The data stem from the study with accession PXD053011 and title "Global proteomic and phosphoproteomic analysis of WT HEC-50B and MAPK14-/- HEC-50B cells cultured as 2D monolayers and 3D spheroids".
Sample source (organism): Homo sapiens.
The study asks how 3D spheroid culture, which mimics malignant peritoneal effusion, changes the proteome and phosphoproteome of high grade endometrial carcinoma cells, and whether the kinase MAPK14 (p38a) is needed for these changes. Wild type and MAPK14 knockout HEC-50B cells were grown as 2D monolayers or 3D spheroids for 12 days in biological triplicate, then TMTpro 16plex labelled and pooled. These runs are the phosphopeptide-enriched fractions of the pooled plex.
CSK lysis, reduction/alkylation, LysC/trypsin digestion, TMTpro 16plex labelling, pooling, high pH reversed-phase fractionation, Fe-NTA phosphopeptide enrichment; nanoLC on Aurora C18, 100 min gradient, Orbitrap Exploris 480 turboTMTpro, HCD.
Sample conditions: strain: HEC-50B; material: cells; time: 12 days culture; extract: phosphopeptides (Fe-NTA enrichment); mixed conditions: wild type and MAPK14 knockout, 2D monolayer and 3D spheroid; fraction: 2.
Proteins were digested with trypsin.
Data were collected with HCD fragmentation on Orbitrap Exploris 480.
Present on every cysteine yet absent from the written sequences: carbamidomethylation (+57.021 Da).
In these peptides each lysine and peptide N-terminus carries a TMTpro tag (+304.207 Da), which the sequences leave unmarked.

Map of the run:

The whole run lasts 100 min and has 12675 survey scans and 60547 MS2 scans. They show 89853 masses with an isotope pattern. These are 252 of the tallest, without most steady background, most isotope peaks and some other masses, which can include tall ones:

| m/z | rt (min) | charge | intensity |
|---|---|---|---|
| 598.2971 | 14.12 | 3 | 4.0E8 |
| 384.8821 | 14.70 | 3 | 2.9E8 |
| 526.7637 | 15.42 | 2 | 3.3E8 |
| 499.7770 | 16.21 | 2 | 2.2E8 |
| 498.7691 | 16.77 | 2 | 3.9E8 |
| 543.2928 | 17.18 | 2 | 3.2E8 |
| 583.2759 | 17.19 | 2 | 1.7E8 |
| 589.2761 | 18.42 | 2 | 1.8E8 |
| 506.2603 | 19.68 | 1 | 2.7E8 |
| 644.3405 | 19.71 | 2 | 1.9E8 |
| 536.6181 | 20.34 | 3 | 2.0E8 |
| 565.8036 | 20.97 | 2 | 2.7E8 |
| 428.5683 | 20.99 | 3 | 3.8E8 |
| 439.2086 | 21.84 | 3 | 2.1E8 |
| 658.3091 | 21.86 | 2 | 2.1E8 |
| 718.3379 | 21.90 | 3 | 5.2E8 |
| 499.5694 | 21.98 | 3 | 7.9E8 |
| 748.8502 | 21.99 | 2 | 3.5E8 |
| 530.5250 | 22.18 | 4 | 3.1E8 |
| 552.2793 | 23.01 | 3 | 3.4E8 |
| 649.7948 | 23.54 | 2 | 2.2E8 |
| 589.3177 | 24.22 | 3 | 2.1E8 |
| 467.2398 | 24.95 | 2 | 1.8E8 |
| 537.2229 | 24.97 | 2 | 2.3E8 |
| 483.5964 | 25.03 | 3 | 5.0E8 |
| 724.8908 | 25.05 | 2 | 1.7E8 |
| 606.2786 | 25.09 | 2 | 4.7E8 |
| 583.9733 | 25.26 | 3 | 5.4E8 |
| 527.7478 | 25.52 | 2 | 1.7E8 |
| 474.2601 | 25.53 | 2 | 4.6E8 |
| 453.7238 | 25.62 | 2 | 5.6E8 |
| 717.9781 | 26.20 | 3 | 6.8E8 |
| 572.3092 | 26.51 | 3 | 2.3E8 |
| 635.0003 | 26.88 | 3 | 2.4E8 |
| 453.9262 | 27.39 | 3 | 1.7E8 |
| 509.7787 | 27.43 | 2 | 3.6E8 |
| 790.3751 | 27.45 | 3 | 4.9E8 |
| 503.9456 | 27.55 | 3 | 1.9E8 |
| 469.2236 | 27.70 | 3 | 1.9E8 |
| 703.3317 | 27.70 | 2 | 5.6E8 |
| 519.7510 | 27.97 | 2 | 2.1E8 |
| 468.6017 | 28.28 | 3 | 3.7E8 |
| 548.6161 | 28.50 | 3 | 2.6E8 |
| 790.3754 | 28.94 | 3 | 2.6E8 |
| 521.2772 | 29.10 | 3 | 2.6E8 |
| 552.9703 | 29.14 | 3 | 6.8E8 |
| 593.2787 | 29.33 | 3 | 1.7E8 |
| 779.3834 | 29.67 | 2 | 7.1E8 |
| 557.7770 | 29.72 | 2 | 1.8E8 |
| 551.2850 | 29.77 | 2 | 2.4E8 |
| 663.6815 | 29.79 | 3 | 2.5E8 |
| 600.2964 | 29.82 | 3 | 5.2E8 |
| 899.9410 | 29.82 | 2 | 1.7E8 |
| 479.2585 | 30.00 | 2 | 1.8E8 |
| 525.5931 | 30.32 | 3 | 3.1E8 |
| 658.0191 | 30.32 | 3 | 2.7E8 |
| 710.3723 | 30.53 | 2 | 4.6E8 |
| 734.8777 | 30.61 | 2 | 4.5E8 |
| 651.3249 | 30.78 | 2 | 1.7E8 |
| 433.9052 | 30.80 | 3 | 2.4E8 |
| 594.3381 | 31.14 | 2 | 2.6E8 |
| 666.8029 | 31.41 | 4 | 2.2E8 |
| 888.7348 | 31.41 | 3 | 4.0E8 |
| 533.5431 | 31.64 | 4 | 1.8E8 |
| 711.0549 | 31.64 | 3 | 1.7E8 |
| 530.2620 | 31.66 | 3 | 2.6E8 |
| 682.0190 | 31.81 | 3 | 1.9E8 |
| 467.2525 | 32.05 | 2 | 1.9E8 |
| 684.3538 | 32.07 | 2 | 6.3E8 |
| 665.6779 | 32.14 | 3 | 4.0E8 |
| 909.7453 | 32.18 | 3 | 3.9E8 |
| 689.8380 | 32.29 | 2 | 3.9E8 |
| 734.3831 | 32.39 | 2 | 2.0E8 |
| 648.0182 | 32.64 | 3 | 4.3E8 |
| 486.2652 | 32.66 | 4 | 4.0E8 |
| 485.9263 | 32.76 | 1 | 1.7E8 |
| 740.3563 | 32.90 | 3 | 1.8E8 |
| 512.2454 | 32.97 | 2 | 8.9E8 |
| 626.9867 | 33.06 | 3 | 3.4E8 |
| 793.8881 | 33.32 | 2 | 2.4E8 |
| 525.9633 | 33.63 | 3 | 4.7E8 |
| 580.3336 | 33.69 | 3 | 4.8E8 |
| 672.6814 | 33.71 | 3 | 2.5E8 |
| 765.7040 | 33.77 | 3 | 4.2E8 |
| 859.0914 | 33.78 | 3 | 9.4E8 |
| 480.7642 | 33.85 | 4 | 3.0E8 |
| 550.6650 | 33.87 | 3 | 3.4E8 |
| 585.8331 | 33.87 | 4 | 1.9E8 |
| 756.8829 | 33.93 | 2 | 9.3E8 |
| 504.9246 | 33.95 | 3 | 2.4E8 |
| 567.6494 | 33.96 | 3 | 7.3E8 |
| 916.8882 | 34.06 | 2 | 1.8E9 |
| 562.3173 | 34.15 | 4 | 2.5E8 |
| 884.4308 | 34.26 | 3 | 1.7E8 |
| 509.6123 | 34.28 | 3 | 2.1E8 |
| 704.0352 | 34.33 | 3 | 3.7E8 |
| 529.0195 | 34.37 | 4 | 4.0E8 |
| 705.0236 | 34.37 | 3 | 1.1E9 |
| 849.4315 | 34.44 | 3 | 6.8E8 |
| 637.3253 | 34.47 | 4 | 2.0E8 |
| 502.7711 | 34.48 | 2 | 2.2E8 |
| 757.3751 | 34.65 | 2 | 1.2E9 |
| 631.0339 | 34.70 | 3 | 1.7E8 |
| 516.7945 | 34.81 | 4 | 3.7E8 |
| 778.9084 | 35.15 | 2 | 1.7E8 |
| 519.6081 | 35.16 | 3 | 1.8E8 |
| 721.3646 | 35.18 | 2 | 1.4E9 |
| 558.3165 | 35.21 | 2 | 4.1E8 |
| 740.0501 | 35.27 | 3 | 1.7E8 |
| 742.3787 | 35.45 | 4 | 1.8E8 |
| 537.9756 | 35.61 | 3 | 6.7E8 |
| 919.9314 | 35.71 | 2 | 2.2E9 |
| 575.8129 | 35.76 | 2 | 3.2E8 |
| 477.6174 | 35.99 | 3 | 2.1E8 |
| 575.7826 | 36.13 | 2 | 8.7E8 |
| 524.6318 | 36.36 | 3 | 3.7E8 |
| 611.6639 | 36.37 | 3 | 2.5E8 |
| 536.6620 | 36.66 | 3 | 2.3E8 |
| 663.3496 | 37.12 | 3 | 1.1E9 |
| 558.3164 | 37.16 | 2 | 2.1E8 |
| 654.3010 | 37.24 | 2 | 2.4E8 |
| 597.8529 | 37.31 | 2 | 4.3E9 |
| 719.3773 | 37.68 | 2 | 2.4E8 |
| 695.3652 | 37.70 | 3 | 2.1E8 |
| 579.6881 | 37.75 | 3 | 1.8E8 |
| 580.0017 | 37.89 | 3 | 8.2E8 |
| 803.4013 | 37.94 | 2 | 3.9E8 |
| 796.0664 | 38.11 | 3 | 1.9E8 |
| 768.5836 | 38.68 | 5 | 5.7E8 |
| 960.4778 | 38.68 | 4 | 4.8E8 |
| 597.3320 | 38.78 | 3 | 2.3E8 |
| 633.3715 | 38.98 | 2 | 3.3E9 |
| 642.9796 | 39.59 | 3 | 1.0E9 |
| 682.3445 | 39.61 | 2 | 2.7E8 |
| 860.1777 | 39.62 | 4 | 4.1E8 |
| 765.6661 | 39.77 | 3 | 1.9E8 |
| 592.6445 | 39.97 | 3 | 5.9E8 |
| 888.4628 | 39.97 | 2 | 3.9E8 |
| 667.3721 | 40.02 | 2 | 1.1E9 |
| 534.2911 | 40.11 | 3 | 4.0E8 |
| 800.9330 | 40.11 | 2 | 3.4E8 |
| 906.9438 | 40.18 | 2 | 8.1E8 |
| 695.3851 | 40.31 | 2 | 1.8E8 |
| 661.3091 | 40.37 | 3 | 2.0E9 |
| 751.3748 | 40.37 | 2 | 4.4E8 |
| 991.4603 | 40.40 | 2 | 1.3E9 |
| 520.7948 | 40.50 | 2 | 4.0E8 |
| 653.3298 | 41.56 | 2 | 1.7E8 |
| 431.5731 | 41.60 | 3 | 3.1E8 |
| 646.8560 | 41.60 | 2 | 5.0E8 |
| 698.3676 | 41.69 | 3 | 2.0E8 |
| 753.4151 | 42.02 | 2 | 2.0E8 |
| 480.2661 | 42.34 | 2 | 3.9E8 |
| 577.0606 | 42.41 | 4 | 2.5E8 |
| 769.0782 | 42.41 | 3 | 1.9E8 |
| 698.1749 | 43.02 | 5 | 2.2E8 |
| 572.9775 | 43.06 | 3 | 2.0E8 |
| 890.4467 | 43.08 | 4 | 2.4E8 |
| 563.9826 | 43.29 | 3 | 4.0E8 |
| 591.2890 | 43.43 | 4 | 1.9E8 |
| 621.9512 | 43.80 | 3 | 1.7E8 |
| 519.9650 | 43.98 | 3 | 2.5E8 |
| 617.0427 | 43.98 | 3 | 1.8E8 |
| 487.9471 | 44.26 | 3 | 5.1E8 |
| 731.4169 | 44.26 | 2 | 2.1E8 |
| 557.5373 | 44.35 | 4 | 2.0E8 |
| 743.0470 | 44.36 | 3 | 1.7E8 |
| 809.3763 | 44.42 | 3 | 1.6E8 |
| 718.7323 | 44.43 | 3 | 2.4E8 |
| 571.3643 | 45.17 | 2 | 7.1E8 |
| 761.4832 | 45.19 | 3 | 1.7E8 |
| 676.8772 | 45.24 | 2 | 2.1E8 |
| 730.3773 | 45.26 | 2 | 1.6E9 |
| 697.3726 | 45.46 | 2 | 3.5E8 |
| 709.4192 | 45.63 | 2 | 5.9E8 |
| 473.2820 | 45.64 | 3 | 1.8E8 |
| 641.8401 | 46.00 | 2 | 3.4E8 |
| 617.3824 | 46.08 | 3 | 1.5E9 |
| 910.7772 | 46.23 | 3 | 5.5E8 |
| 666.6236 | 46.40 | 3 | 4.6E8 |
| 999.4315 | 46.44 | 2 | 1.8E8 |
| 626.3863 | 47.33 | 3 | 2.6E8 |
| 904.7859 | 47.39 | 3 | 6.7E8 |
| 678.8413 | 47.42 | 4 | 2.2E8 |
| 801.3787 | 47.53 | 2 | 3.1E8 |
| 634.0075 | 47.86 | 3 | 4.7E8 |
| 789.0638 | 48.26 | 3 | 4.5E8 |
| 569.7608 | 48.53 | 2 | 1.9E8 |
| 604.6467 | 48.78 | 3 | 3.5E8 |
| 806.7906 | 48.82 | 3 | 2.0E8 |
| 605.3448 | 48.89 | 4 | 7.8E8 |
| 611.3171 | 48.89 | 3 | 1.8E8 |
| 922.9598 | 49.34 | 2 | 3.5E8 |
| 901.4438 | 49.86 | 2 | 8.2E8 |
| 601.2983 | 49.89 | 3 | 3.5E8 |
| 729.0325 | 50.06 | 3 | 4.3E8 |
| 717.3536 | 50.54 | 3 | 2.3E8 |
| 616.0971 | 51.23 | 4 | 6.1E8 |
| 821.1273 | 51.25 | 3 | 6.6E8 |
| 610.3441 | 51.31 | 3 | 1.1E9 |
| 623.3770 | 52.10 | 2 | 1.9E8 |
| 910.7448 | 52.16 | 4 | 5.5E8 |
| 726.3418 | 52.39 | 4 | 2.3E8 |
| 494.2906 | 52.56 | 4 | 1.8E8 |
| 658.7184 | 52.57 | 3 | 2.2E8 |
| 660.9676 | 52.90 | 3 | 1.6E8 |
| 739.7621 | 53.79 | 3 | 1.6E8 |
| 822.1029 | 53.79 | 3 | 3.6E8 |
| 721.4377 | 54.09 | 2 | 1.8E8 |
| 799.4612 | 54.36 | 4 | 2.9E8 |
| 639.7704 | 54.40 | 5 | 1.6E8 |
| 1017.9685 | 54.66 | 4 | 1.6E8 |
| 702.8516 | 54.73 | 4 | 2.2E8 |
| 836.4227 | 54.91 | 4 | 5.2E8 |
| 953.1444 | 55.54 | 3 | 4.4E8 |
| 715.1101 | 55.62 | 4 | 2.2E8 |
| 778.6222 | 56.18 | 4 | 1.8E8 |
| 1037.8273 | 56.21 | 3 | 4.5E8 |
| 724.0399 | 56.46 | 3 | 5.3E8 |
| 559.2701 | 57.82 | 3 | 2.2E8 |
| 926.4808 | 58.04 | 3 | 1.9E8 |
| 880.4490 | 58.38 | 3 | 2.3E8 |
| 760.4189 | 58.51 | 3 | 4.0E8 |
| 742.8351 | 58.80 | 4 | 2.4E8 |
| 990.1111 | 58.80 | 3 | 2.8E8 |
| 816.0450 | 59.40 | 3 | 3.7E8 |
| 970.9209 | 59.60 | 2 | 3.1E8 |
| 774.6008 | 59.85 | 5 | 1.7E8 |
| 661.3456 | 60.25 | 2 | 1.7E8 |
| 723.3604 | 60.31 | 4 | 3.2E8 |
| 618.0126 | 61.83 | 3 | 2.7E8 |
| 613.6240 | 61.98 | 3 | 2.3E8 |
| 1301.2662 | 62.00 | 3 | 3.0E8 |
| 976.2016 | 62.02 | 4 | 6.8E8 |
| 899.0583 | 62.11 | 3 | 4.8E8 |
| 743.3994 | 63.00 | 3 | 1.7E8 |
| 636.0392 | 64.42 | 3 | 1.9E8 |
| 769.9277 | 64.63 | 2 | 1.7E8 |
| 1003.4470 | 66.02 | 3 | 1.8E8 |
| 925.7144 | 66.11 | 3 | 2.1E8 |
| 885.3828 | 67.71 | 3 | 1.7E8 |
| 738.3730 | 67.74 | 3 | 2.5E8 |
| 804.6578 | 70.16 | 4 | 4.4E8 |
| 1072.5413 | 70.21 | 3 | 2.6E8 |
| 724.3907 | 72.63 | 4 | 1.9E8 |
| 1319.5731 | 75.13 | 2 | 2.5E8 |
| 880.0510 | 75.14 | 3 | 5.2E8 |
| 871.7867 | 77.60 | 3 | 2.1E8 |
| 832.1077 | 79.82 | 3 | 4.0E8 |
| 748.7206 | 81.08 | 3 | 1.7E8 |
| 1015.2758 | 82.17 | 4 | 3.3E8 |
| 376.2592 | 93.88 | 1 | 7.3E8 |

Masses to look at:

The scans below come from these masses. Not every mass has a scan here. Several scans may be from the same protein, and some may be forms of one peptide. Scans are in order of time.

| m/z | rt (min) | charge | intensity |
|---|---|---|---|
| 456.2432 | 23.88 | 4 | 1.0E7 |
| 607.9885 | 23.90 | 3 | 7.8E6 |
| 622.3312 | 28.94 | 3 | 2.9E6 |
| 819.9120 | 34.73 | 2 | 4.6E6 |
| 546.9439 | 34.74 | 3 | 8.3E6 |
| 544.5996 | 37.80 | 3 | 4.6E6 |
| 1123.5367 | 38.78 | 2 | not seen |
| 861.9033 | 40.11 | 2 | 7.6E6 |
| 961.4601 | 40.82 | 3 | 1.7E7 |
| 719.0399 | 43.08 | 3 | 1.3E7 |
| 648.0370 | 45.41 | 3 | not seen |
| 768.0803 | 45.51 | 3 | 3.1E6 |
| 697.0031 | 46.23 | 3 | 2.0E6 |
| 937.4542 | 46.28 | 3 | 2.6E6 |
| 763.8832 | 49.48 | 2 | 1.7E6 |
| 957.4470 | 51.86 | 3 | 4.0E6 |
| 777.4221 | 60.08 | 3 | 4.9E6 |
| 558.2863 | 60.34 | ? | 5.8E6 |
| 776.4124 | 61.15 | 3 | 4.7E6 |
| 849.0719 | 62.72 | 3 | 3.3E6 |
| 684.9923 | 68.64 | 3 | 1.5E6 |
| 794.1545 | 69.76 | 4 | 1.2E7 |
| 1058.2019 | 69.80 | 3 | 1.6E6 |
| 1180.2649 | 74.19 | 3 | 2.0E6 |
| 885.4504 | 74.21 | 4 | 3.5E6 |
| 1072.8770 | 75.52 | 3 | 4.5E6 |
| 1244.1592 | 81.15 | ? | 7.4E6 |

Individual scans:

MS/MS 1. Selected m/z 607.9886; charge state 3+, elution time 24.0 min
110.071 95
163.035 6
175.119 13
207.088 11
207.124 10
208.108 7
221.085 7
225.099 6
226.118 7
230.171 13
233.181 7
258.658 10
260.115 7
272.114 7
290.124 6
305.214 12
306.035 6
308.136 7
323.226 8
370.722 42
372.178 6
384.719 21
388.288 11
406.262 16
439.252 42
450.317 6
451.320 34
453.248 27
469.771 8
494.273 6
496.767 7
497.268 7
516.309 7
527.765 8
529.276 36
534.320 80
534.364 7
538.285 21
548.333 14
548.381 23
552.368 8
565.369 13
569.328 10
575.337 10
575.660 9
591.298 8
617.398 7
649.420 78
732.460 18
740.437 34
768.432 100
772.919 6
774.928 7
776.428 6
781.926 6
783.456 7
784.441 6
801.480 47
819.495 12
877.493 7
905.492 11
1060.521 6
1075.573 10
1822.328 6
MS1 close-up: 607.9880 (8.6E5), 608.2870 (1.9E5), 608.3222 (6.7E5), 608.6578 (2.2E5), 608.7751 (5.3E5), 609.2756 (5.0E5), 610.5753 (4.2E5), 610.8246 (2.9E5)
Candidate: TQPHHST(+79.97)PTK 98%
Explained peaks:
110.071: imm. H
207.088: int(HS-H2O)
225.099: int(HS)
226.118: int(QP)
305.214: cleaved tag
372.178: int(PHH)
384.719: b4^2
406.262: b1
451.320: y1
453.248: b5^2
496.767: b6^2
497.268: b6^2 M+1
516.309: b2-H2O
527.765: y6^2
534.320: b2
538.285: b7-H3PO4^2
552.368: y2
649.420: y3
732.460: y4-H3PO4
740.437: a4
768.432: b4
819.495: y5-H3PO4
877.493: a5
905.492: b5

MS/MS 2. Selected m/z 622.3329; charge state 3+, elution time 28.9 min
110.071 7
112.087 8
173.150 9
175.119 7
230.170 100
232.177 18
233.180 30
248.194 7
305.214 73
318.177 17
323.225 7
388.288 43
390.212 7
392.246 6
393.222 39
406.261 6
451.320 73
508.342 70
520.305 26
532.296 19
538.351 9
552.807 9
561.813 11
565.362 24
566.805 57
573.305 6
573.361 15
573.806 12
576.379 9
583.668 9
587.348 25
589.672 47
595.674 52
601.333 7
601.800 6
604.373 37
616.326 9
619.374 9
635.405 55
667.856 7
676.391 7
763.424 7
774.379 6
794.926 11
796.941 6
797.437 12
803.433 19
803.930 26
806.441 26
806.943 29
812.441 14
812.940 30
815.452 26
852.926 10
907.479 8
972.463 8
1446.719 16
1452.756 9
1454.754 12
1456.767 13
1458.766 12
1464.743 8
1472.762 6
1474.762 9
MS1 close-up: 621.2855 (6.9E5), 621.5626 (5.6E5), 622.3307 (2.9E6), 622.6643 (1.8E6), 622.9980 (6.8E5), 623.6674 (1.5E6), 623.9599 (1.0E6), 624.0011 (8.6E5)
Candidate: TNVGSSGRS(+79.97)PSK 99%
Explained peaks:
112.087: imm. R-NH3
305.214: cleaved tag
406.261: b1
451.320: y1
520.305: b2
532.296: b8^2
538.351: y2
566.805: b9-H3PO4^2
589.672: precursor-H3PO4^3
616.326: precursor-H2O^3
619.374: b3
635.405: y3
676.391: b4
763.424: b5
907.479: b7

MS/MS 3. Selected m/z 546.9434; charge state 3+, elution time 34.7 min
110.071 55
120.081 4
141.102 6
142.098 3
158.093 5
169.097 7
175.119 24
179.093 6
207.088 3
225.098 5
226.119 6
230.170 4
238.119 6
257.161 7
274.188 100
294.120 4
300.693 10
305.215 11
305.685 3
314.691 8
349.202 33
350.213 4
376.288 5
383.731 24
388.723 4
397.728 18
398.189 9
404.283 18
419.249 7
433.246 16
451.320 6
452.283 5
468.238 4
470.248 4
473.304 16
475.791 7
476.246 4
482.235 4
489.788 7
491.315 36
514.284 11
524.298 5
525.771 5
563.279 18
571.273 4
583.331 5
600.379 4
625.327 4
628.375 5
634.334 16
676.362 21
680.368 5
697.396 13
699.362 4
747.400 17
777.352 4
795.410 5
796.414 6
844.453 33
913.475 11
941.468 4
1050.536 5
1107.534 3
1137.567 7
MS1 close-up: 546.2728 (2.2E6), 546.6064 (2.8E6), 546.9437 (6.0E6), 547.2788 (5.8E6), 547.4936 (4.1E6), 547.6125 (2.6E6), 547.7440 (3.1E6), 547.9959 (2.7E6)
Candidate: VSHS(+79.97)PALSSDVR 99%
Explained peaks:
110.071: imm. H
141.102: int(PA-CO)
158.093: y1-NH3
169.097: int(PA)
175.119: y1
207.088: int(SH-H2O)
225.098: int(SH)
257.161: y2-NH3
274.188: y2
305.215: cleaved tag
305.685: b3-H2O^2
314.691: b3^2
349.202: b4-H3PO4^2
376.288: a1
397.728: b5-H3PO4^2
398.189: b4^2
404.283: b1
433.246: b6-H3PO4^2
473.304: b2-H2O
476.246: y4
482.235: b6^2
489.788: b7-H3PO4^2
491.315: b2
514.284: precursor-H3PO4^3
525.771: y10-H3PO4^2
563.279: y5
571.273: int(PALSSD)
600.379: a3
628.375: b3
634.334: b10-H3PO4^2
676.362: y6
697.396: b4-H3PO4
747.400: y7
844.453: y8
913.475: y9-H3PO4
1050.536: y10-H3PO4
1137.567: y11-H3PO4

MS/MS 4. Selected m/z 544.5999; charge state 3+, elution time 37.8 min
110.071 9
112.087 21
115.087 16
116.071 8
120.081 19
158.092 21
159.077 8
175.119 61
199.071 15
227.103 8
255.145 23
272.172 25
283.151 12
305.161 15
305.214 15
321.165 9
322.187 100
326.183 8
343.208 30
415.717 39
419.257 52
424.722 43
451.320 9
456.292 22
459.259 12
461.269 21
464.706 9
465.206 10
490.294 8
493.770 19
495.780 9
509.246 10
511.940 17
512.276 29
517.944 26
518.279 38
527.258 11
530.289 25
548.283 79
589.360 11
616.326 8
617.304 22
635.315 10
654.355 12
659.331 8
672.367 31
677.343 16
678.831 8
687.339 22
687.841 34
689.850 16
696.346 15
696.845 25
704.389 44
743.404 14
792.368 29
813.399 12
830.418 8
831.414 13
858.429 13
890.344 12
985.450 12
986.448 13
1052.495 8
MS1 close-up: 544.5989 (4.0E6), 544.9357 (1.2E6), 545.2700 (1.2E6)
Candidate: NIGDGRS(+79.97)PEFR 99%
Explained peaks:
112.087: imm. R-NH3
120.081: imm. F
158.092: y1-NH3
175.119: y1
227.103: int(PE)
305.161: y2-NH3
305.214: cleaved tag
322.187: y2
415.717: y7-H3PO4^2
419.257: b1
459.259: b6^2
464.706: y7^2
465.206: y7^2 M+1
493.770: b7-H3PO4^2
511.940: precursor-H3PO4^3
512.276: precursor-H3PO4^3 M+1
548.283: y4
589.360: b3
617.304: y5-H3PO4
704.389: b4
743.404: b5-H2O
830.418: y7-H3PO4

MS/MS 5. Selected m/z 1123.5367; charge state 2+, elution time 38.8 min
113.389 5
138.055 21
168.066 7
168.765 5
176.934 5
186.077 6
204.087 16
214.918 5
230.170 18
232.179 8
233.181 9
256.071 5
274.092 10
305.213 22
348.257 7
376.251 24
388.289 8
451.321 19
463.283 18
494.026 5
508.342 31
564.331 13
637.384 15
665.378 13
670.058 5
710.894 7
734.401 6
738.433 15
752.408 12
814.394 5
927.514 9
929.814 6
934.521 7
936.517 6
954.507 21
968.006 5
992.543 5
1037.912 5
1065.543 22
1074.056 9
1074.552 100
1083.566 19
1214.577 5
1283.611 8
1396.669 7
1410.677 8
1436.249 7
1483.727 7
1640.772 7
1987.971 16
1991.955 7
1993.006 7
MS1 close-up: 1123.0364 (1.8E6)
Candidate: ASTTSLS(+79.97)GSDSETEGK selected as M+1 60%; else ASTTSLSGS(+79.97)DSETEGK selected as M+1 30%; else ASTTS(+79.97)LSGSDSETEGK selected as M+1 5%
Same sequence; the site is what is uncertain.
Explained peaks (top candidate):
305.213: cleaved tag
348.257: a1
376.251: b1
451.321: y1
463.283: b2
508.342: y2
564.331: b3
637.384: y3
665.378: b4
734.401: b5-H2O
738.433: y4
752.408: b5
934.521: b7-H3PO4
954.507: y6
1074.056: precursor-H3PO4^2
1074.552: precursor-H3PO4^2 M+1

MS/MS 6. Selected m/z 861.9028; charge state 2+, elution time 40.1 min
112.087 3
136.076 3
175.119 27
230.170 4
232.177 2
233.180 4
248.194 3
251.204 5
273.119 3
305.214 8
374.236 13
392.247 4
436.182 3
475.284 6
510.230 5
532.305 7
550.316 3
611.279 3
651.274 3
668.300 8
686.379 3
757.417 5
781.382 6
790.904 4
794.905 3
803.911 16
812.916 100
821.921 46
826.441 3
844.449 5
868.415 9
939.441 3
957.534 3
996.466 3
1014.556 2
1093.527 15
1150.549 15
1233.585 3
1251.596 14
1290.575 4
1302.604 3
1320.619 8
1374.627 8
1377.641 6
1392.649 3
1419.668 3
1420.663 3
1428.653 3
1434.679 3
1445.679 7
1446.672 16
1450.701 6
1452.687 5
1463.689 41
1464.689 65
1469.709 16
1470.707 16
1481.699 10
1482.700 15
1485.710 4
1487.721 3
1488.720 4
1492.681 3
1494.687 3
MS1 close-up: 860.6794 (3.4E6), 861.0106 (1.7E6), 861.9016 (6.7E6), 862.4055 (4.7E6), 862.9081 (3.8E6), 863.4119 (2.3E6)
Candidate: S(+79.97)TGPGASLGTGYDR 90%; else ST(+79.97)GPGASLGTGYDR 5%
Same sequence; the site is what is uncertain.
Explained peaks (top candidate):
112.087: imm. R-NH3
136.076: imm. Y
175.119: y1
273.119: y2-NH3
305.214: cleaved tag
436.182: y3-NH3
475.284: b2-H3PO4
510.230: y4
532.305: b3-H3PO4
611.279: y5
651.274: y6-NH3
668.300: y6
686.379: b5-H3PO4
757.417: b6-H3PO4
781.382: y7
812.916: precursor-H3PO4^2
844.449: b7-H3PO4
868.415: y8
957.534: b8-H3PO4
996.466: y10
1014.556: b9-H3PO4
1093.527: y11
1150.549: y12
1233.585: y13-H2O
1251.596: y13
1450.701: b13-H3PO4

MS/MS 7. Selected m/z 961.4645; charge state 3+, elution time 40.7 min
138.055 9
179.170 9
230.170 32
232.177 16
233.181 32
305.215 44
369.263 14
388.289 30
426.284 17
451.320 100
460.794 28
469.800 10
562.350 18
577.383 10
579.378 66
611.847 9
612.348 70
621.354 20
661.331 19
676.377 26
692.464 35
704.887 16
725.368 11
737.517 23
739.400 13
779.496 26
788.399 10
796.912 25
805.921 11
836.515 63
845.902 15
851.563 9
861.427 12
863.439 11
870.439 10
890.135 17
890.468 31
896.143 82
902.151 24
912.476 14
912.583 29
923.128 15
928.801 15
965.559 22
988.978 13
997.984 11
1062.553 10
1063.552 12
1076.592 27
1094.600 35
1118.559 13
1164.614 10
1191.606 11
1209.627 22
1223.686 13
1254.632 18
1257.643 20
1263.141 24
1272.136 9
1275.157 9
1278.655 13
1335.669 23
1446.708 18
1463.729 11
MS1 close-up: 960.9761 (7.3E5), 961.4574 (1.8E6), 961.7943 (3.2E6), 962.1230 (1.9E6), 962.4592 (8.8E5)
Candidate: KNS(+79.97)STDQGS(+79.97)DEEGSLQK 35%; else KNSS(+79.97)TDQGS(+79.97)DEEGSLQK 35%; else KNSST(+79.97)DQGS(+79.97)DEEGSLQK 25%
Same sequence; the site is what is uncertain.
Explained peaks (top candidate):
305.215: cleaved tag
369.263: b1^2
426.284: b2^2
451.320: y1
460.794: b3-H3PO4^2
562.350: y2-NH3
579.378: y2
612.348: b6-H3PO4^2
661.331: b6^2
676.377: b7-H3PO4^2
692.464: y3
704.887: b8-H3PO4^2
725.368: b7^2
737.517: b1
779.496: y4
836.515: y5
845.902: b10-H3PO4^2
851.563: b2
928.801: precursor-H3PO4^3
965.559: y6
1076.592: y7-H2O
1094.600: y7
1209.627: y8
1223.686: b6-H3PO4
1278.655: y9-H3PO4
1335.669: y10-H3PO4
1463.729: y11-H3PO4

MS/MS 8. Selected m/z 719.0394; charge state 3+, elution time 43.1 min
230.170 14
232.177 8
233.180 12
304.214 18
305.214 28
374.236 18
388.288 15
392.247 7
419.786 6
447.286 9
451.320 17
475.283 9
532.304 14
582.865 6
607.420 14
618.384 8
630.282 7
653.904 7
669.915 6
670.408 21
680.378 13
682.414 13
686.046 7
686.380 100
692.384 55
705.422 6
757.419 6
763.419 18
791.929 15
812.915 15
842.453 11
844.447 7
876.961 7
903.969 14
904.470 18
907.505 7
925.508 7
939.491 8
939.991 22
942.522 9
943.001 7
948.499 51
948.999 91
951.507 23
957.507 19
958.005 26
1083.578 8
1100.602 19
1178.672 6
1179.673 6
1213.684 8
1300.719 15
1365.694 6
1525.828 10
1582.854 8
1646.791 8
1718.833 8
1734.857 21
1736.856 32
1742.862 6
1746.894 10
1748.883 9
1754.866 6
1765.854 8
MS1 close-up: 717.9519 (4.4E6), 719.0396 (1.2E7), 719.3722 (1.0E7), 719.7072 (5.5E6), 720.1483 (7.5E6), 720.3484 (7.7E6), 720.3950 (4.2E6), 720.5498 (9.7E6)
Relative to scan 6, this peptide measures about 432.31 Da heavier. Shifted by that mass: that scan's y1 to 607.420 (y2 here), y6 to 1100.602 (y7 here), y7 to 1213.684 (y8 here), y8 to 1300.719 (y9 here), y11 to 1525.828 (y12 here).
Candidate: S(+79.97)TGPGASLGTGYDRK 85%; else ST(+79.97)GPGASLGTGYDRK 15%
Same sequence; the site is what is uncertain.
Explained peaks (top candidate):
304.214: y2^2
305.214: cleaved tag
451.320: y1
475.283: b2-H3PO4
532.304: b3-H3PO4
607.420: y2
630.282: b3
686.380: y10^2
705.422: y3-NH3
757.419: b6-H3PO4
763.419: y12^2
791.929: y13^2
842.453: y14^2
844.447: b7-H3PO4
925.508: y5-NH3
1083.578: y7-NH3
1100.602: y7
1213.684: y8
1300.719: y9
1525.828: y12
1582.854: y13

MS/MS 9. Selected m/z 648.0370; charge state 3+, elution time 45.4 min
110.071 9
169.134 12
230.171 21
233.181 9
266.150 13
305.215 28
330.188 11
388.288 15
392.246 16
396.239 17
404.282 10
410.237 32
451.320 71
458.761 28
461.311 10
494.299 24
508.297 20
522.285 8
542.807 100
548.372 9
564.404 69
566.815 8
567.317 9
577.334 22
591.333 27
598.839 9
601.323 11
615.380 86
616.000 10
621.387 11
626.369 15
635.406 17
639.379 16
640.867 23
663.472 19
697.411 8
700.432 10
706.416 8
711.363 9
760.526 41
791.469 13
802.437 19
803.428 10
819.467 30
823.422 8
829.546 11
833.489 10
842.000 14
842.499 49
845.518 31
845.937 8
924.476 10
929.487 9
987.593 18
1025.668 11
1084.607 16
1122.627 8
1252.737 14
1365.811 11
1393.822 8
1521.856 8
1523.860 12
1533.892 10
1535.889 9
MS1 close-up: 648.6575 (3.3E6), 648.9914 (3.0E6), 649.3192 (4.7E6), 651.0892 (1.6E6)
Candidate: RQTEPVS(+79.97)PVLK 99%
Explained peaks:
305.215: cleaved tag
410.237: b4^2
451.320: y1
458.761: b5^2
461.311: b1
508.297: b6^2
542.807: b7-H3PO4^2
564.404: y2
591.333: b8-H3PO4^2
615.380: precursor-H3PO4^3
640.867: b9-H3PO4^2
663.472: y3
697.411: b10-H3PO4^2
760.526: y4
791.469: a4
802.437: b4-NH3
819.467: b4
829.546: y5-H3PO4
1025.668: y7-H3PO4
1084.607: b7-H3PO4
1393.822: b10-H3PO4

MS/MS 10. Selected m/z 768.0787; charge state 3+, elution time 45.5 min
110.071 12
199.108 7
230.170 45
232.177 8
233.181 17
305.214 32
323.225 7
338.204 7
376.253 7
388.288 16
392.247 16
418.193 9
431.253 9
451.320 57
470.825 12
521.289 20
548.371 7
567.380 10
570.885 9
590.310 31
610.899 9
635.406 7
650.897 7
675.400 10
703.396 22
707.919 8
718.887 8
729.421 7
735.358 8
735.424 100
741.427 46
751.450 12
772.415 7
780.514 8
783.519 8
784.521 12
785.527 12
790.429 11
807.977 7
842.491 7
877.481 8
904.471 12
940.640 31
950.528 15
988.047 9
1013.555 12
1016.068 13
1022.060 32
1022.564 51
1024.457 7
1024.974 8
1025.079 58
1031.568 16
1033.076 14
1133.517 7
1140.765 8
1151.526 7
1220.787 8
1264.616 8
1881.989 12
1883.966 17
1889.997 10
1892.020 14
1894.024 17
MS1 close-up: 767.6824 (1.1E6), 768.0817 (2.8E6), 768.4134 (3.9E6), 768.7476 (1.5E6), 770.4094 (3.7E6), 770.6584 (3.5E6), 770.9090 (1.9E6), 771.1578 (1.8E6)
Candidate: SES(+79.97)LSNCSIGKK 95%
Explained peaks:
305.214: cleaved tag
392.247: b1
451.320: y1
470.825: y3^2
521.289: b2
570.885: y5^2
590.310: b3-H3PO4
650.897: y6^2
703.396: b4-H3PO4
707.919: y7^2
735.424: precursor-H3PO4^3
790.429: b5-H3PO4
807.977: y9^2
842.491: y10-H3PO4^2
877.481: b11-H3PO4^2
904.471: b6-H3PO4
940.640: y3
1140.765: y5
1151.526: b8-H3PO4
1264.616: b9-H3PO4

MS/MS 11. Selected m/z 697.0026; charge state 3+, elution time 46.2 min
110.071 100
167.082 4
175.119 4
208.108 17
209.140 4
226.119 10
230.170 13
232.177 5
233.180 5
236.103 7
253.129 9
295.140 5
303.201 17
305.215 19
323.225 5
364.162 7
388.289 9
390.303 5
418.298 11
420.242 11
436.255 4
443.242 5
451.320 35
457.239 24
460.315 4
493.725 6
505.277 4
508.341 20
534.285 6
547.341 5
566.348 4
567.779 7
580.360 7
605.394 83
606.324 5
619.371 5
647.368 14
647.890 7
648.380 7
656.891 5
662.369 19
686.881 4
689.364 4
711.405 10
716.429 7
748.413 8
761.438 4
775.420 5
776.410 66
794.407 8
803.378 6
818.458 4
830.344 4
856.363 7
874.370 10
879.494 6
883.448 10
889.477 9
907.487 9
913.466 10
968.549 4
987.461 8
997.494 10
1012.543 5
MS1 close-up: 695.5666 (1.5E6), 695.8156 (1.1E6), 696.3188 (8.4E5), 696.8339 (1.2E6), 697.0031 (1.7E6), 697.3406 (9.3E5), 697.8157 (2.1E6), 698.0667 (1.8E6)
Candidate: S(+79.97)PMSSLQIS(+79.97)NEK 45%; else SPMS(+79.97)SLQIS(+79.97)NEK 30%; else SPMSS(+79.97)LQIS(+79.97)NEK 10%
Same sequence; the site is what is uncertain.
Explained peaks (top candidate):
305.215: cleaved tag
451.320: y1
580.360: y2
689.364: b4-H3PO4
856.363: b5-H2O
874.370: b5
889.477: b6-H3PO4
987.461: b6

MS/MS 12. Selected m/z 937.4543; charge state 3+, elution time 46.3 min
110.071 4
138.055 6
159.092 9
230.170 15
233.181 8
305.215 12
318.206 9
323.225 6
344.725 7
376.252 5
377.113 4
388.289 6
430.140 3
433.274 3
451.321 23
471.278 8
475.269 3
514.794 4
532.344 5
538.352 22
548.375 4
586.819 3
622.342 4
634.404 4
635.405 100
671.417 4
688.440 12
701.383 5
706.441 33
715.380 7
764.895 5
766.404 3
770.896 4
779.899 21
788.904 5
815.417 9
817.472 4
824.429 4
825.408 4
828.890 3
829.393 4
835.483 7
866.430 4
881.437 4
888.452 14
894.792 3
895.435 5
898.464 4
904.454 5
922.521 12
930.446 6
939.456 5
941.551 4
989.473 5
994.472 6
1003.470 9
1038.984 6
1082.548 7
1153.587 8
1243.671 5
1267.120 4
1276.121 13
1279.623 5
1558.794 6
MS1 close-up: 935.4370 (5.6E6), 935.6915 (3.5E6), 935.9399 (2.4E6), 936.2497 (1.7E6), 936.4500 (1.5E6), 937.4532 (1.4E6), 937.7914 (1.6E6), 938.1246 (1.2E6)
Candidate: AGVRPSS(+79.97)SGSAWEACSEAPSK selected as M+1 55%; else AGVRPS(+79.97)SSGSAWEACSEAPSK selected as M+1 40%
Same sequence; the site is what is uncertain.
Explained peaks (top candidate):
159.092: imm. W
305.215: cleaved tag
318.206: y3^2
344.725: b4^2
376.252: b1
377.113: int(CSE)
433.274: b2
451.321: y1
471.278: b7-H3PO4^2
514.794: b8-H3PO4^2
532.344: b3
538.352: y2
586.819: b10-H3PO4^2
622.342: b11-H3PO4^2
635.405: y3
671.417: b4-NH3
688.440: b4
706.441: y4
715.380: b12-H3PO4^2
779.899: b13-H3PO4^2
815.417: b14-H3PO4^2
817.472: y5-H2O
828.890: b13^2
829.393: b13^2 M+1
835.483: y5
895.435: b15-H3PO4^2
922.521: y6
941.551: b7-H3PO4
1003.470: b17-H3PO4^2
1038.984: b18-H3PO4^2
1082.548: y7
1153.587: y8
1243.671: b11-H3PO4
1558.794: b13-H3PO4

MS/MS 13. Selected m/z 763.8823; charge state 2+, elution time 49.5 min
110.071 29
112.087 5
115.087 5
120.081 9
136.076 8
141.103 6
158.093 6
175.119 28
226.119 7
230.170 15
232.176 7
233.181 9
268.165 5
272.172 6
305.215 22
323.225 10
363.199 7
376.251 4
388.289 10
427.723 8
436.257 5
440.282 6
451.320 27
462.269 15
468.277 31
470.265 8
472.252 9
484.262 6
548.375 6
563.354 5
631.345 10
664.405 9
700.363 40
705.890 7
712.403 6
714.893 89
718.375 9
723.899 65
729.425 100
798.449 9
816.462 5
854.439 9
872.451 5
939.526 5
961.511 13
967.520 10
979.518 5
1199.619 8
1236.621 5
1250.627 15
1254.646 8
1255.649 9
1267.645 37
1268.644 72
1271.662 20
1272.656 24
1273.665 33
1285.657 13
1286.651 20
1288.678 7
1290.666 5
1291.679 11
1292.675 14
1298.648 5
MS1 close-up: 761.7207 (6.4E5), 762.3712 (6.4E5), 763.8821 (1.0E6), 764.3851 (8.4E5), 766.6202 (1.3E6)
Candidate: YYS(+79.97)PGIVSTR 99%
Explained peaks:
112.087: imm. R-NH3
136.076: imm. Y
158.093: y1-NH3
175.119: y1
268.165: int(PGI)
305.215: cleaved tag
363.199: y3
440.282: a1
462.269: y4
468.277: b1
631.345: b2
700.363: b3-H3PO4
712.403: y7-NH3
714.893: precursor-H3PO4^2
729.425: y7
798.449: y8-H3PO4
854.439: b5-H3PO4
961.511: y9-H3PO4
967.520: b6-H3PO4

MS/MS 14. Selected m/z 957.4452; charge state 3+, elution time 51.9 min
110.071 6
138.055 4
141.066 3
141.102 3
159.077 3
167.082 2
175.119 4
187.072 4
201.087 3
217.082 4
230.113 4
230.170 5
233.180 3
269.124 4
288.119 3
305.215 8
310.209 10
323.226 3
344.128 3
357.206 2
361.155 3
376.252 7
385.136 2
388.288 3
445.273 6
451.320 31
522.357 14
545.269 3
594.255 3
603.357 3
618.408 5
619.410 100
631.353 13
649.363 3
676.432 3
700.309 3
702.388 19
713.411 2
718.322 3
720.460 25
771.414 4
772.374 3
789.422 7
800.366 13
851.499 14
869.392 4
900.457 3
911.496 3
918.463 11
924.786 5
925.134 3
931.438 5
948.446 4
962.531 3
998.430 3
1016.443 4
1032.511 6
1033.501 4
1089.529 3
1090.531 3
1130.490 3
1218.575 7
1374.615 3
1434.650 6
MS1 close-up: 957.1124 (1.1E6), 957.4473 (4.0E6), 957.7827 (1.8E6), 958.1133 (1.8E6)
Candidate: AS(+79.97)WASENGETDAEGTQMTPAK selected as M+1 99%
Explained peaks:
141.066: int(AS-H2O)
159.077: int(AS)
187.072: int(GE)
201.087: int(AE)
217.082: int(SE)
230.113: int(TQ)
288.119: int(ASE)
305.215: cleaved tag
310.209: y3^2
361.155: int(TQM)
376.252: b1
445.273: b2-H3PO4
451.320: y1
522.357: y2
619.410: y3
631.353: b3-H3PO4
702.388: b4-H3PO4
720.460: y4
772.374: a4
789.422: b5-H3PO4
800.366: b4
851.499: y5
869.392: b5-H2O
918.463: b6-H3PO4
962.531: y6-NH3
998.430: b6-H2O
1016.443: b6
1032.511: b7-H3PO4
1089.529: b8-H3PO4
1090.531: b8-H3PO4 M+1
1130.490: b7
1218.575: b9-H3PO4
1434.650: b11-H3PO4

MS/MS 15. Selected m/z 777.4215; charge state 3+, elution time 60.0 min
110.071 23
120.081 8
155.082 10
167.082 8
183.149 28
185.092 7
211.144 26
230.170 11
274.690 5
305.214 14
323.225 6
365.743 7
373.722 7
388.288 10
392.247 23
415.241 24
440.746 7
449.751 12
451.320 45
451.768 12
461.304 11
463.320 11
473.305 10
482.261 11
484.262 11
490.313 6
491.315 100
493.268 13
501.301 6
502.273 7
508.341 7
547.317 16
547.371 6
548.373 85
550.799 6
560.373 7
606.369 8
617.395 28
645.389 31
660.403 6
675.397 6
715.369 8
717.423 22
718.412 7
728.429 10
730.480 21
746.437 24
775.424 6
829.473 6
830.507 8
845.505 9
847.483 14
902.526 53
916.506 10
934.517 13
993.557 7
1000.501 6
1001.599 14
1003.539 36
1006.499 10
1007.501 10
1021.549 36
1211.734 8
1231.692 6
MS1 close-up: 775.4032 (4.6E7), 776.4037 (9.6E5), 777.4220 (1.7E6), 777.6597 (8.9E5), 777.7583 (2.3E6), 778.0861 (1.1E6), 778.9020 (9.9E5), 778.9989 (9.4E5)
Candidate: SVPGTTSSPLVGDIS(+79.97)PK 99%
Explained peaks:
155.082: int(PG)
167.082: int(SP-H2O)
183.149: int(PL-CO)
185.092: int(SP)
211.144: int(PL)
274.690: y2^2
305.214: cleaved tag
365.743: y4-H3PO4^2
392.247: b1
451.320: y1
451.768: y6-H3PO4^2
463.320: a2
473.305: b2-H2O
482.261: int(PLVGD)
491.315: b2
501.301: y7-H3PO4^2
548.373: y2
560.373: a3
606.369: y9-H3PO4^2
617.395: y3-H3PO4
645.389: b4
715.369: y3
728.429: b5-H2O
730.480: y4-H3PO4
746.437: b5
829.473: b6-H2O
845.505: y5-H3PO4
847.483: b6
902.526: y6-H3PO4
916.506: b7-H2O
934.517: b7
993.557: a8
1000.501: y6
1001.599: y7-H3PO4
1003.539: b8-H2O
1021.549: b8
1211.734: y9-H3PO4
1231.692: b10

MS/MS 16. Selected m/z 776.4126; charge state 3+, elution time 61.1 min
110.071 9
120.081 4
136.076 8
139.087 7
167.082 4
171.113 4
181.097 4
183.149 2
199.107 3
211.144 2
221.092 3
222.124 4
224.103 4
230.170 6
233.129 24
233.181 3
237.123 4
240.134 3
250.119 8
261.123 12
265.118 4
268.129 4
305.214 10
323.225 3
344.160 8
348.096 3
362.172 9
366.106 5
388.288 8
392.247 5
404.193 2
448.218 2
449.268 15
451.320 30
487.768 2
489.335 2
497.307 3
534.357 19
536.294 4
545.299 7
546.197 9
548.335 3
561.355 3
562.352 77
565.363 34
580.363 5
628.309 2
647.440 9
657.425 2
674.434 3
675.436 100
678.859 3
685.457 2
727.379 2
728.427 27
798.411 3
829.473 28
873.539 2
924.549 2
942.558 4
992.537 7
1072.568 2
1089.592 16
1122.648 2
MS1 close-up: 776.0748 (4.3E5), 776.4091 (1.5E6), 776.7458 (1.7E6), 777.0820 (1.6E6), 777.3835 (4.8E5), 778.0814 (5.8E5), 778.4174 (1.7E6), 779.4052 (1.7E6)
Candidate: SGIIPTS(+79.97)PTPYTYNK 95%
Explained peaks:
136.076: imm. Y
171.113: int(GI)
181.097: int(PT-H2O)
183.149: int(IP-CO)
199.107: int(PT)
211.144: int(IP)
233.129: int(PY-CO)
237.123: int(YT-CO)
261.123: int(PY)
265.118: int(YT)
305.214: cleaved tag
344.160: int(TPY-H2O)
348.096: int(PTS(+79.97)-H2O)
362.172: int(TPY)
366.106: int(PTS(+79.97))
392.247: b1
449.268: b2
451.320: y1
487.768: y5-H2O^2
534.357: a3
536.294: y6-H2O^2
545.299: y6^2
548.335: y2-NH3
562.352: b3
565.363: y2
647.440: a4
657.425: b4-H2O
675.436: b4
678.859: y9-H3PO4^2
728.427: y3
829.473: y4
873.539: b6
942.558: b7-H3PO4
992.537: y5
1072.568: y6-NH3
1089.592: y6

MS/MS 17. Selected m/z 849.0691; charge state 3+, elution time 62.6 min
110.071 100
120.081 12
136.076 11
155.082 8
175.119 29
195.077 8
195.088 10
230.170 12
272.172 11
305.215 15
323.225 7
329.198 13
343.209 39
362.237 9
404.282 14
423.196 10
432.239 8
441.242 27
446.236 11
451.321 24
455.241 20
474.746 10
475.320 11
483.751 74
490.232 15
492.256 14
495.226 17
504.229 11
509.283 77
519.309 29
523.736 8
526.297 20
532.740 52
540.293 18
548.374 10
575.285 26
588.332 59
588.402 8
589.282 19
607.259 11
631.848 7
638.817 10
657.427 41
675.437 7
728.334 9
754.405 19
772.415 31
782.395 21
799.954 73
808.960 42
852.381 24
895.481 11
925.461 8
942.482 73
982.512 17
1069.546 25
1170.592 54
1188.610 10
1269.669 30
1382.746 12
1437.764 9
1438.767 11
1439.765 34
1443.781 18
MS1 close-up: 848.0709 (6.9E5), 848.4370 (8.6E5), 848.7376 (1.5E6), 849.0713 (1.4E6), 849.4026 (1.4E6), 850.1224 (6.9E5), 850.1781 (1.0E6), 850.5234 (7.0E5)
Candidate: VDS(+79.97)PSHGLVTSSLCIPS(+79.97)PAR selected as M+1 98%
Explained peaks:
110.071: imm. H
175.119: y1
195.088: int(HG)
305.215: cleaved tag
343.209: y3
404.282: b1
455.241: b6-H3PO4^2
483.751: b7-H3PO4^2
492.256: int(PSHGL)
495.226: b6-H2O^2
504.229: b6^2
509.283: y5-H3PO4
519.309: b2
523.736: b7-H2O^2
532.740: b7^2
540.293: b8-H3PO4^2
588.332: b3-H3PO4
589.282: b8^2
607.259: y5
638.817: b9^2
772.415: b5-H3PO4
782.395: y7-H3PO4
852.381: b5-H2O
895.481: y8-H3PO4
982.512: y9-H3PO4
1069.546: y10-H3PO4
1170.592: y11-H3PO4
1269.669: y12-H3PO4
1382.746: y13-H3PO4
1439.765: y14-H3PO4

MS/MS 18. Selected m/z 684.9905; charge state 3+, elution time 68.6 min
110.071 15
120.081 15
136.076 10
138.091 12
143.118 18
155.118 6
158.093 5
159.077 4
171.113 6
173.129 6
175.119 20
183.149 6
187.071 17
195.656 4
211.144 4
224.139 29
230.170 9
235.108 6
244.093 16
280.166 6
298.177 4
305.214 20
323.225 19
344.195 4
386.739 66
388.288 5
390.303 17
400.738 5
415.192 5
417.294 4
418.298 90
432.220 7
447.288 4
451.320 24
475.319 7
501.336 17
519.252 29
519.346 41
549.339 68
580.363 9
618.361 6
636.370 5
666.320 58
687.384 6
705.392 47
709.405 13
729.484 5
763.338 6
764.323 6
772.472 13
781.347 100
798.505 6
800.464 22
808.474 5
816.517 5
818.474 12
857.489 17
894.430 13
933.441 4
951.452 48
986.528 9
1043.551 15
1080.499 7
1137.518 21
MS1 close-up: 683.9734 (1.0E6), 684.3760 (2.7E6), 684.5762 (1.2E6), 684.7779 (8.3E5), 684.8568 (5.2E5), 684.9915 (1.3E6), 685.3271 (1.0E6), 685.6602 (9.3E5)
Candidate: IMSS(+79.97)IGEGIDFSQER 95%
Explained peaks:
120.081: imm. F
143.118: int(IG-CO)
158.093: y1-NH3
159.077: int(GE-CO)
171.113: int(IG)
175.119: y1
187.071: int(GE)
235.108: int(FS)
244.093: int(GEG)
305.214: cleaved tag
390.303: a1
415.192: y3-NH3
418.298: b1
432.220: y3
519.252: y4
549.339: b2
618.361: b3-H2O
636.370: b3
666.320: y5
705.392: b4-H3PO4
763.338: y6-H2O
764.323: y6-NH3
781.347: y6
818.474: b5-H3PO4
894.430: y7
933.441: y8-H2O
951.452: y8
1080.499: y9
1137.518: y10

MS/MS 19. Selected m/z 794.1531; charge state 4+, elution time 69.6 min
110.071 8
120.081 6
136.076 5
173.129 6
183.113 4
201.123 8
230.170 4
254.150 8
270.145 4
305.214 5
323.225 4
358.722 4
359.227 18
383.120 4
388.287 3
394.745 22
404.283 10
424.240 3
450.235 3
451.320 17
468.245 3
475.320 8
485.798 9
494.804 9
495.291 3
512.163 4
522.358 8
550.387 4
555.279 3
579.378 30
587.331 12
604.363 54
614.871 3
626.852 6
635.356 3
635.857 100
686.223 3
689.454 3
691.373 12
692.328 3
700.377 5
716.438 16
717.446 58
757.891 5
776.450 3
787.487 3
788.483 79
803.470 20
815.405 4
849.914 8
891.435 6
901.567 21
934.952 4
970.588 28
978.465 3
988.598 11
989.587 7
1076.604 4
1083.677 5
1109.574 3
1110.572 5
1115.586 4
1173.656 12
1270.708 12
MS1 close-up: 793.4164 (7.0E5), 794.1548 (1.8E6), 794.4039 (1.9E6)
Candidate: VAELALSLSSTS(+79.97)DDEPPSSVSHGAK selected as M+1 60%; else VAELALSLS(+79.97)STSDDEPPSSVSHGAK selected as M+1 15%; else VAELALSLSS(+79.97)TSDDEPPSSVSHGAK selected as M+1 15%
Same sequence; the site is what is uncertain.
Explained peaks (top candidate):
110.071: imm. H
173.129: int(LS-CO)
183.113: int(LS-H2O)
201.123: int(LS)
305.214: cleaved tag
358.722: y4^2
359.227: y4^2 M+1
404.283: b1
424.240: y10^3
451.320: y1
468.245: int(PPSSV)
475.320: b2
495.291: y7^2
522.358: y2
555.279: int(PPSSVS)
579.378: y3
587.331: y9^2
604.363: b3
626.852: y10-H2O^2
635.857: y10^2
689.454: a4
691.373: y11-H2O^2
700.377: y11^2
716.438: y4
717.446: b4
757.891: y12^2
788.483: b5
803.470: y5
815.405: y13^2
849.914: y14-H3PO4^2
901.567: b6
970.588: b7-H2O
988.598: b7
1076.604: y8
1083.677: b8-H2O
1173.656: y9
1270.708: y10

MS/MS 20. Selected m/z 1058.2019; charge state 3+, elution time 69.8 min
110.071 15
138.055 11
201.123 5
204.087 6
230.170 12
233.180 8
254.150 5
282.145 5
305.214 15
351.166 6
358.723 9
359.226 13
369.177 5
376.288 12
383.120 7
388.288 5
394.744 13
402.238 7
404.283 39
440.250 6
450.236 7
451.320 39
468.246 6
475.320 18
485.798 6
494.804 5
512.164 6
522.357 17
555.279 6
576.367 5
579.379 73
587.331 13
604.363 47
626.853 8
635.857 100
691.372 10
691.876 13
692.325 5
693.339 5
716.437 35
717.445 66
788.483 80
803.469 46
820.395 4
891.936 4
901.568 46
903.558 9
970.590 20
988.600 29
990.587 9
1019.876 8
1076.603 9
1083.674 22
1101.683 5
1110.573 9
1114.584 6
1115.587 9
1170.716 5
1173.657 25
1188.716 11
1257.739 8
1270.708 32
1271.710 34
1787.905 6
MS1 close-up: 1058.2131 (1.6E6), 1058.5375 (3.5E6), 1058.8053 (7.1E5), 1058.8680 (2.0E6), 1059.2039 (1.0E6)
Candidate: VAELALSLSS(+79.97)TSDDEPPSSVSHGAK 45%; else VAELALSLSSTS(+79.97)DDEPPSSVSHGAK 35%; else VAELALSLSST(+79.97)SDDEPPSSVSHGAK 15%
Same sequence; the site is what is uncertain.
Explained peaks (top candidate):
110.071: imm. H
201.123: int(LS)
282.145: int(PPS)
305.214: cleaved tag
358.723: y4^2
369.177: int(PPSS)
376.288: a1
402.238: y5^2
404.283: b1
451.320: y1
468.246: int(PPSSV)
475.320: b2
522.357: y2
555.279: int(PPSSVS)
576.367: a3
579.379: y3
587.331: y9^2
604.363: b3
626.853: y10-H2O^2
635.857: y10^2
691.372: y11-H2O^2
691.876: y11-H2O^2 M+1
716.437: y4
717.445: b4
788.483: b5
803.469: y5
901.568: b6
970.590: b7-H2O
988.600: b7
1076.603: y8
1083.674: b8-H2O
1101.683: b8
1170.716: b9-H2O
1173.657: y9
1188.716: b9
1257.739: b10-H3PO4
1270.708: y10
1271.710: y10 M+1

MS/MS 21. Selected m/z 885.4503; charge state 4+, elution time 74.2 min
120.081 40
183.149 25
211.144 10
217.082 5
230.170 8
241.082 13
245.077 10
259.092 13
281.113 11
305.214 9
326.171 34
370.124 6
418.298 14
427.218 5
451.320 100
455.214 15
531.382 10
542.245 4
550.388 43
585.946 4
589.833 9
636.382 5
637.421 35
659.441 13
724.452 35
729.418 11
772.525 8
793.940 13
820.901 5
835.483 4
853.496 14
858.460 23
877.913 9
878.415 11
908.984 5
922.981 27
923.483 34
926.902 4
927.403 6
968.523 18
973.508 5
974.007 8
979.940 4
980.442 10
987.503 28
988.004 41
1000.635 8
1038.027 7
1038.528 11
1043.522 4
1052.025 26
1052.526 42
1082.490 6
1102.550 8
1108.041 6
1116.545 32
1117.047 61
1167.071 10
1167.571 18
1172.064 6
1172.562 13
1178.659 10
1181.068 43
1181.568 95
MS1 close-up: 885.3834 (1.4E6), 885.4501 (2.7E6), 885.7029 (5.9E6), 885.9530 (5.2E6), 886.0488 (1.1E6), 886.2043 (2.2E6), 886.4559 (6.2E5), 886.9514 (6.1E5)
Candidate: LLQIIDRDGEEEEEEEEPLDESSVK 99%
Explained peaks:
183.149: int(PL-CO)
211.144: int(PL)
217.082: int(ES)
241.082: int(EE-H2O)
245.077: int(DE)
259.092: int(EE)
305.214: cleaved tag
326.171: int(PLD)
418.298: b1
451.320: y1
455.214: int(EPLD)
531.382: b2
542.245: int(PLDES)
550.388: y2
589.833: y8^2
636.382: b8^2
637.421: y3
659.441: b3
724.452: y4
729.418: b10^2
772.525: b4
793.940: b11^2
835.483: y5-H2O
853.496: y5
858.460: b12^2
922.981: b13^2
923.483: b13^2 M+1
968.523: y6
987.503: b14^2
988.004: b14^2 M+1
1000.635: b6
1052.025: b15^2
1052.526: b15^2 M+1
1108.041: b16-NH3^2
1116.545: b16^2
1117.047: b16^2 M+1
1172.064: b17-H2O^2
1172.562: b17-NH3^2
1178.659: y8
1181.068: b17^2
1181.568: b17^2 M+1

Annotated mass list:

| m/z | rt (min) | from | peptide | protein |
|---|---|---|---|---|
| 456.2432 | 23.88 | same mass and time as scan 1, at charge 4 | TQPHHST(+79.97)PTK | GTF3C1 |
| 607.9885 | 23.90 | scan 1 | TQPHHST(+79.97)PTK | GTF3C1 |
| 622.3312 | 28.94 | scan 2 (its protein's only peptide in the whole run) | TNVGSSGRS(+79.97)PSK | SEC61B (rests on one peptide) |
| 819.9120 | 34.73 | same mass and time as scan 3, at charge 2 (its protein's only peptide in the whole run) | VSHS(+79.97)PALSSDVR | ARID2 (rests on one peptide) |
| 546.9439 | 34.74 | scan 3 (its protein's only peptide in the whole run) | VSHS(+79.97)PALSSDVR | ARID2 (rests on one peptide) |
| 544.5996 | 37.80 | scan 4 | NIGDGRS(+79.97)PEFR | CTNNBL1 |
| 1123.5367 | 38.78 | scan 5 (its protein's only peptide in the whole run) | ASTTSLS(+79.97)GSDSETEGK selected as M+1 (site uncertain) | CMTR1 (rests on one peptide) |
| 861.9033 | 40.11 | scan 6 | S(+79.97)TGPGASLGTGYDR (site uncertain) | CLDN3 |
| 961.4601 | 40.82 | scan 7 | KNS(+79.97)STDQGS(+79.97)DEEGSLQK (site uncertain) | GTF3C1 |
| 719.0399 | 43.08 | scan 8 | S(+79.97)TGPGASLGTGYDRK (site uncertain) | CLDN3 |
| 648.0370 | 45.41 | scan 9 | RQTEPVS(+79.97)PVLK | ZZZ3 |
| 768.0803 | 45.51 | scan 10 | SES(+79.97)LSNCSIGKK | ANKS1A |
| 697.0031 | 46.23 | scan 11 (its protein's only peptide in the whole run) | S(+79.97)PMSSLQIS(+79.97)NEK (site uncertain) | DAXX (rests on one peptide) |
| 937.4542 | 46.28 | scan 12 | AGVRPSS(+79.97)SGSAWEACSEAPSK selected as M+1 (site uncertain) | GTF3C1 |
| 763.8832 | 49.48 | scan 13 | YYS(+79.97)PGIVSTR | GTF3C1 |
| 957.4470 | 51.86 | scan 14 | AS(+79.97)WASENGETDAEGTQMTPAK selected as M+1 | GTF3C1 |
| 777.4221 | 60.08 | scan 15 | SVPGTTSSPLVGDIS(+79.97)PK | SCML2 |
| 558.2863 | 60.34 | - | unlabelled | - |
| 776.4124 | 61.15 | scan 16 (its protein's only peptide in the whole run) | SGIIPTS(+79.97)PTPYTYNK | MAPKAPK5 (rests on one peptide) |
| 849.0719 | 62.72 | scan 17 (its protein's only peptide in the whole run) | VDS(+79.97)PSHGLVTSSLCIPS(+79.97)PAR selected as M+1 | DAXX (rests on one peptide) |
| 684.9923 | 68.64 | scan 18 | IMSS(+79.97)IGEGIDFSQER | ANKS1A |
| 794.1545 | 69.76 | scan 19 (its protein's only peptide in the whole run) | VAELALSLSSTS(+79.97)DDEPPSSVSHGAK selected as M+1 (site uncertain) | CMTR1 (rests on one peptide) |
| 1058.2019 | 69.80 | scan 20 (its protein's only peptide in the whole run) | VAELALSLSS(+79.97)TSDDEPPSSVSHGAK (site uncertain) | CMTR1 (rests on one peptide) |
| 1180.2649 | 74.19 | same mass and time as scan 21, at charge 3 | LLQIIDRDGEEEEEEEEPLDESSVK | CTNNBL1 |
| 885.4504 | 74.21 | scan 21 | LLQIIDRDGEEEEEEEEPLDESSVK | CTNNBL1 |
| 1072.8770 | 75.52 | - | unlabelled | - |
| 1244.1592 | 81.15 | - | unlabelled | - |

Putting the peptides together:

- Scans 1, 7, 12, 13 and 14: 5 peptides of General transcription factor 3C polypeptide 1 (GTF3C1, Q12789). These scans cover residues 508-517, 839-859, 1060-1076, 1651-1660 and 1864-1884 of its 2109 residues.
- Scans 4 and 21: 2 peptides of Beta-catenin-like protein 1 (CTNNBL1, Q8WYA6). These scans cover residues 59-83 and 539-549 of its 563 residues.
- Scans 5, 19 and 20: 2 peptides of Cap-specific mRNA (nucleoside-2'-O-)-methyltransferase 1 (CMTR1, Q8N1G2). These scans cover residues 20-60 of its 835 residues.
- Scans 6 and 8: 2 peptides of Claudin-3 (CLDN3, O15551). These scans cover residues 203-217 of its 220 residues.
- Scans 10 and 18: 2 peptides of Ankyrin repeat and SAM domain-containing protein 1A (ANKS1A, Q92625). These scans cover residues 645-656 and 674-688 of its 1134 residues.
- Scans 11 and 17: 2 peptides of Death domain-associated protein 6 (DAXX, Q9UER7). These scans cover residues 495-506 and 686-705 of its 740 residues.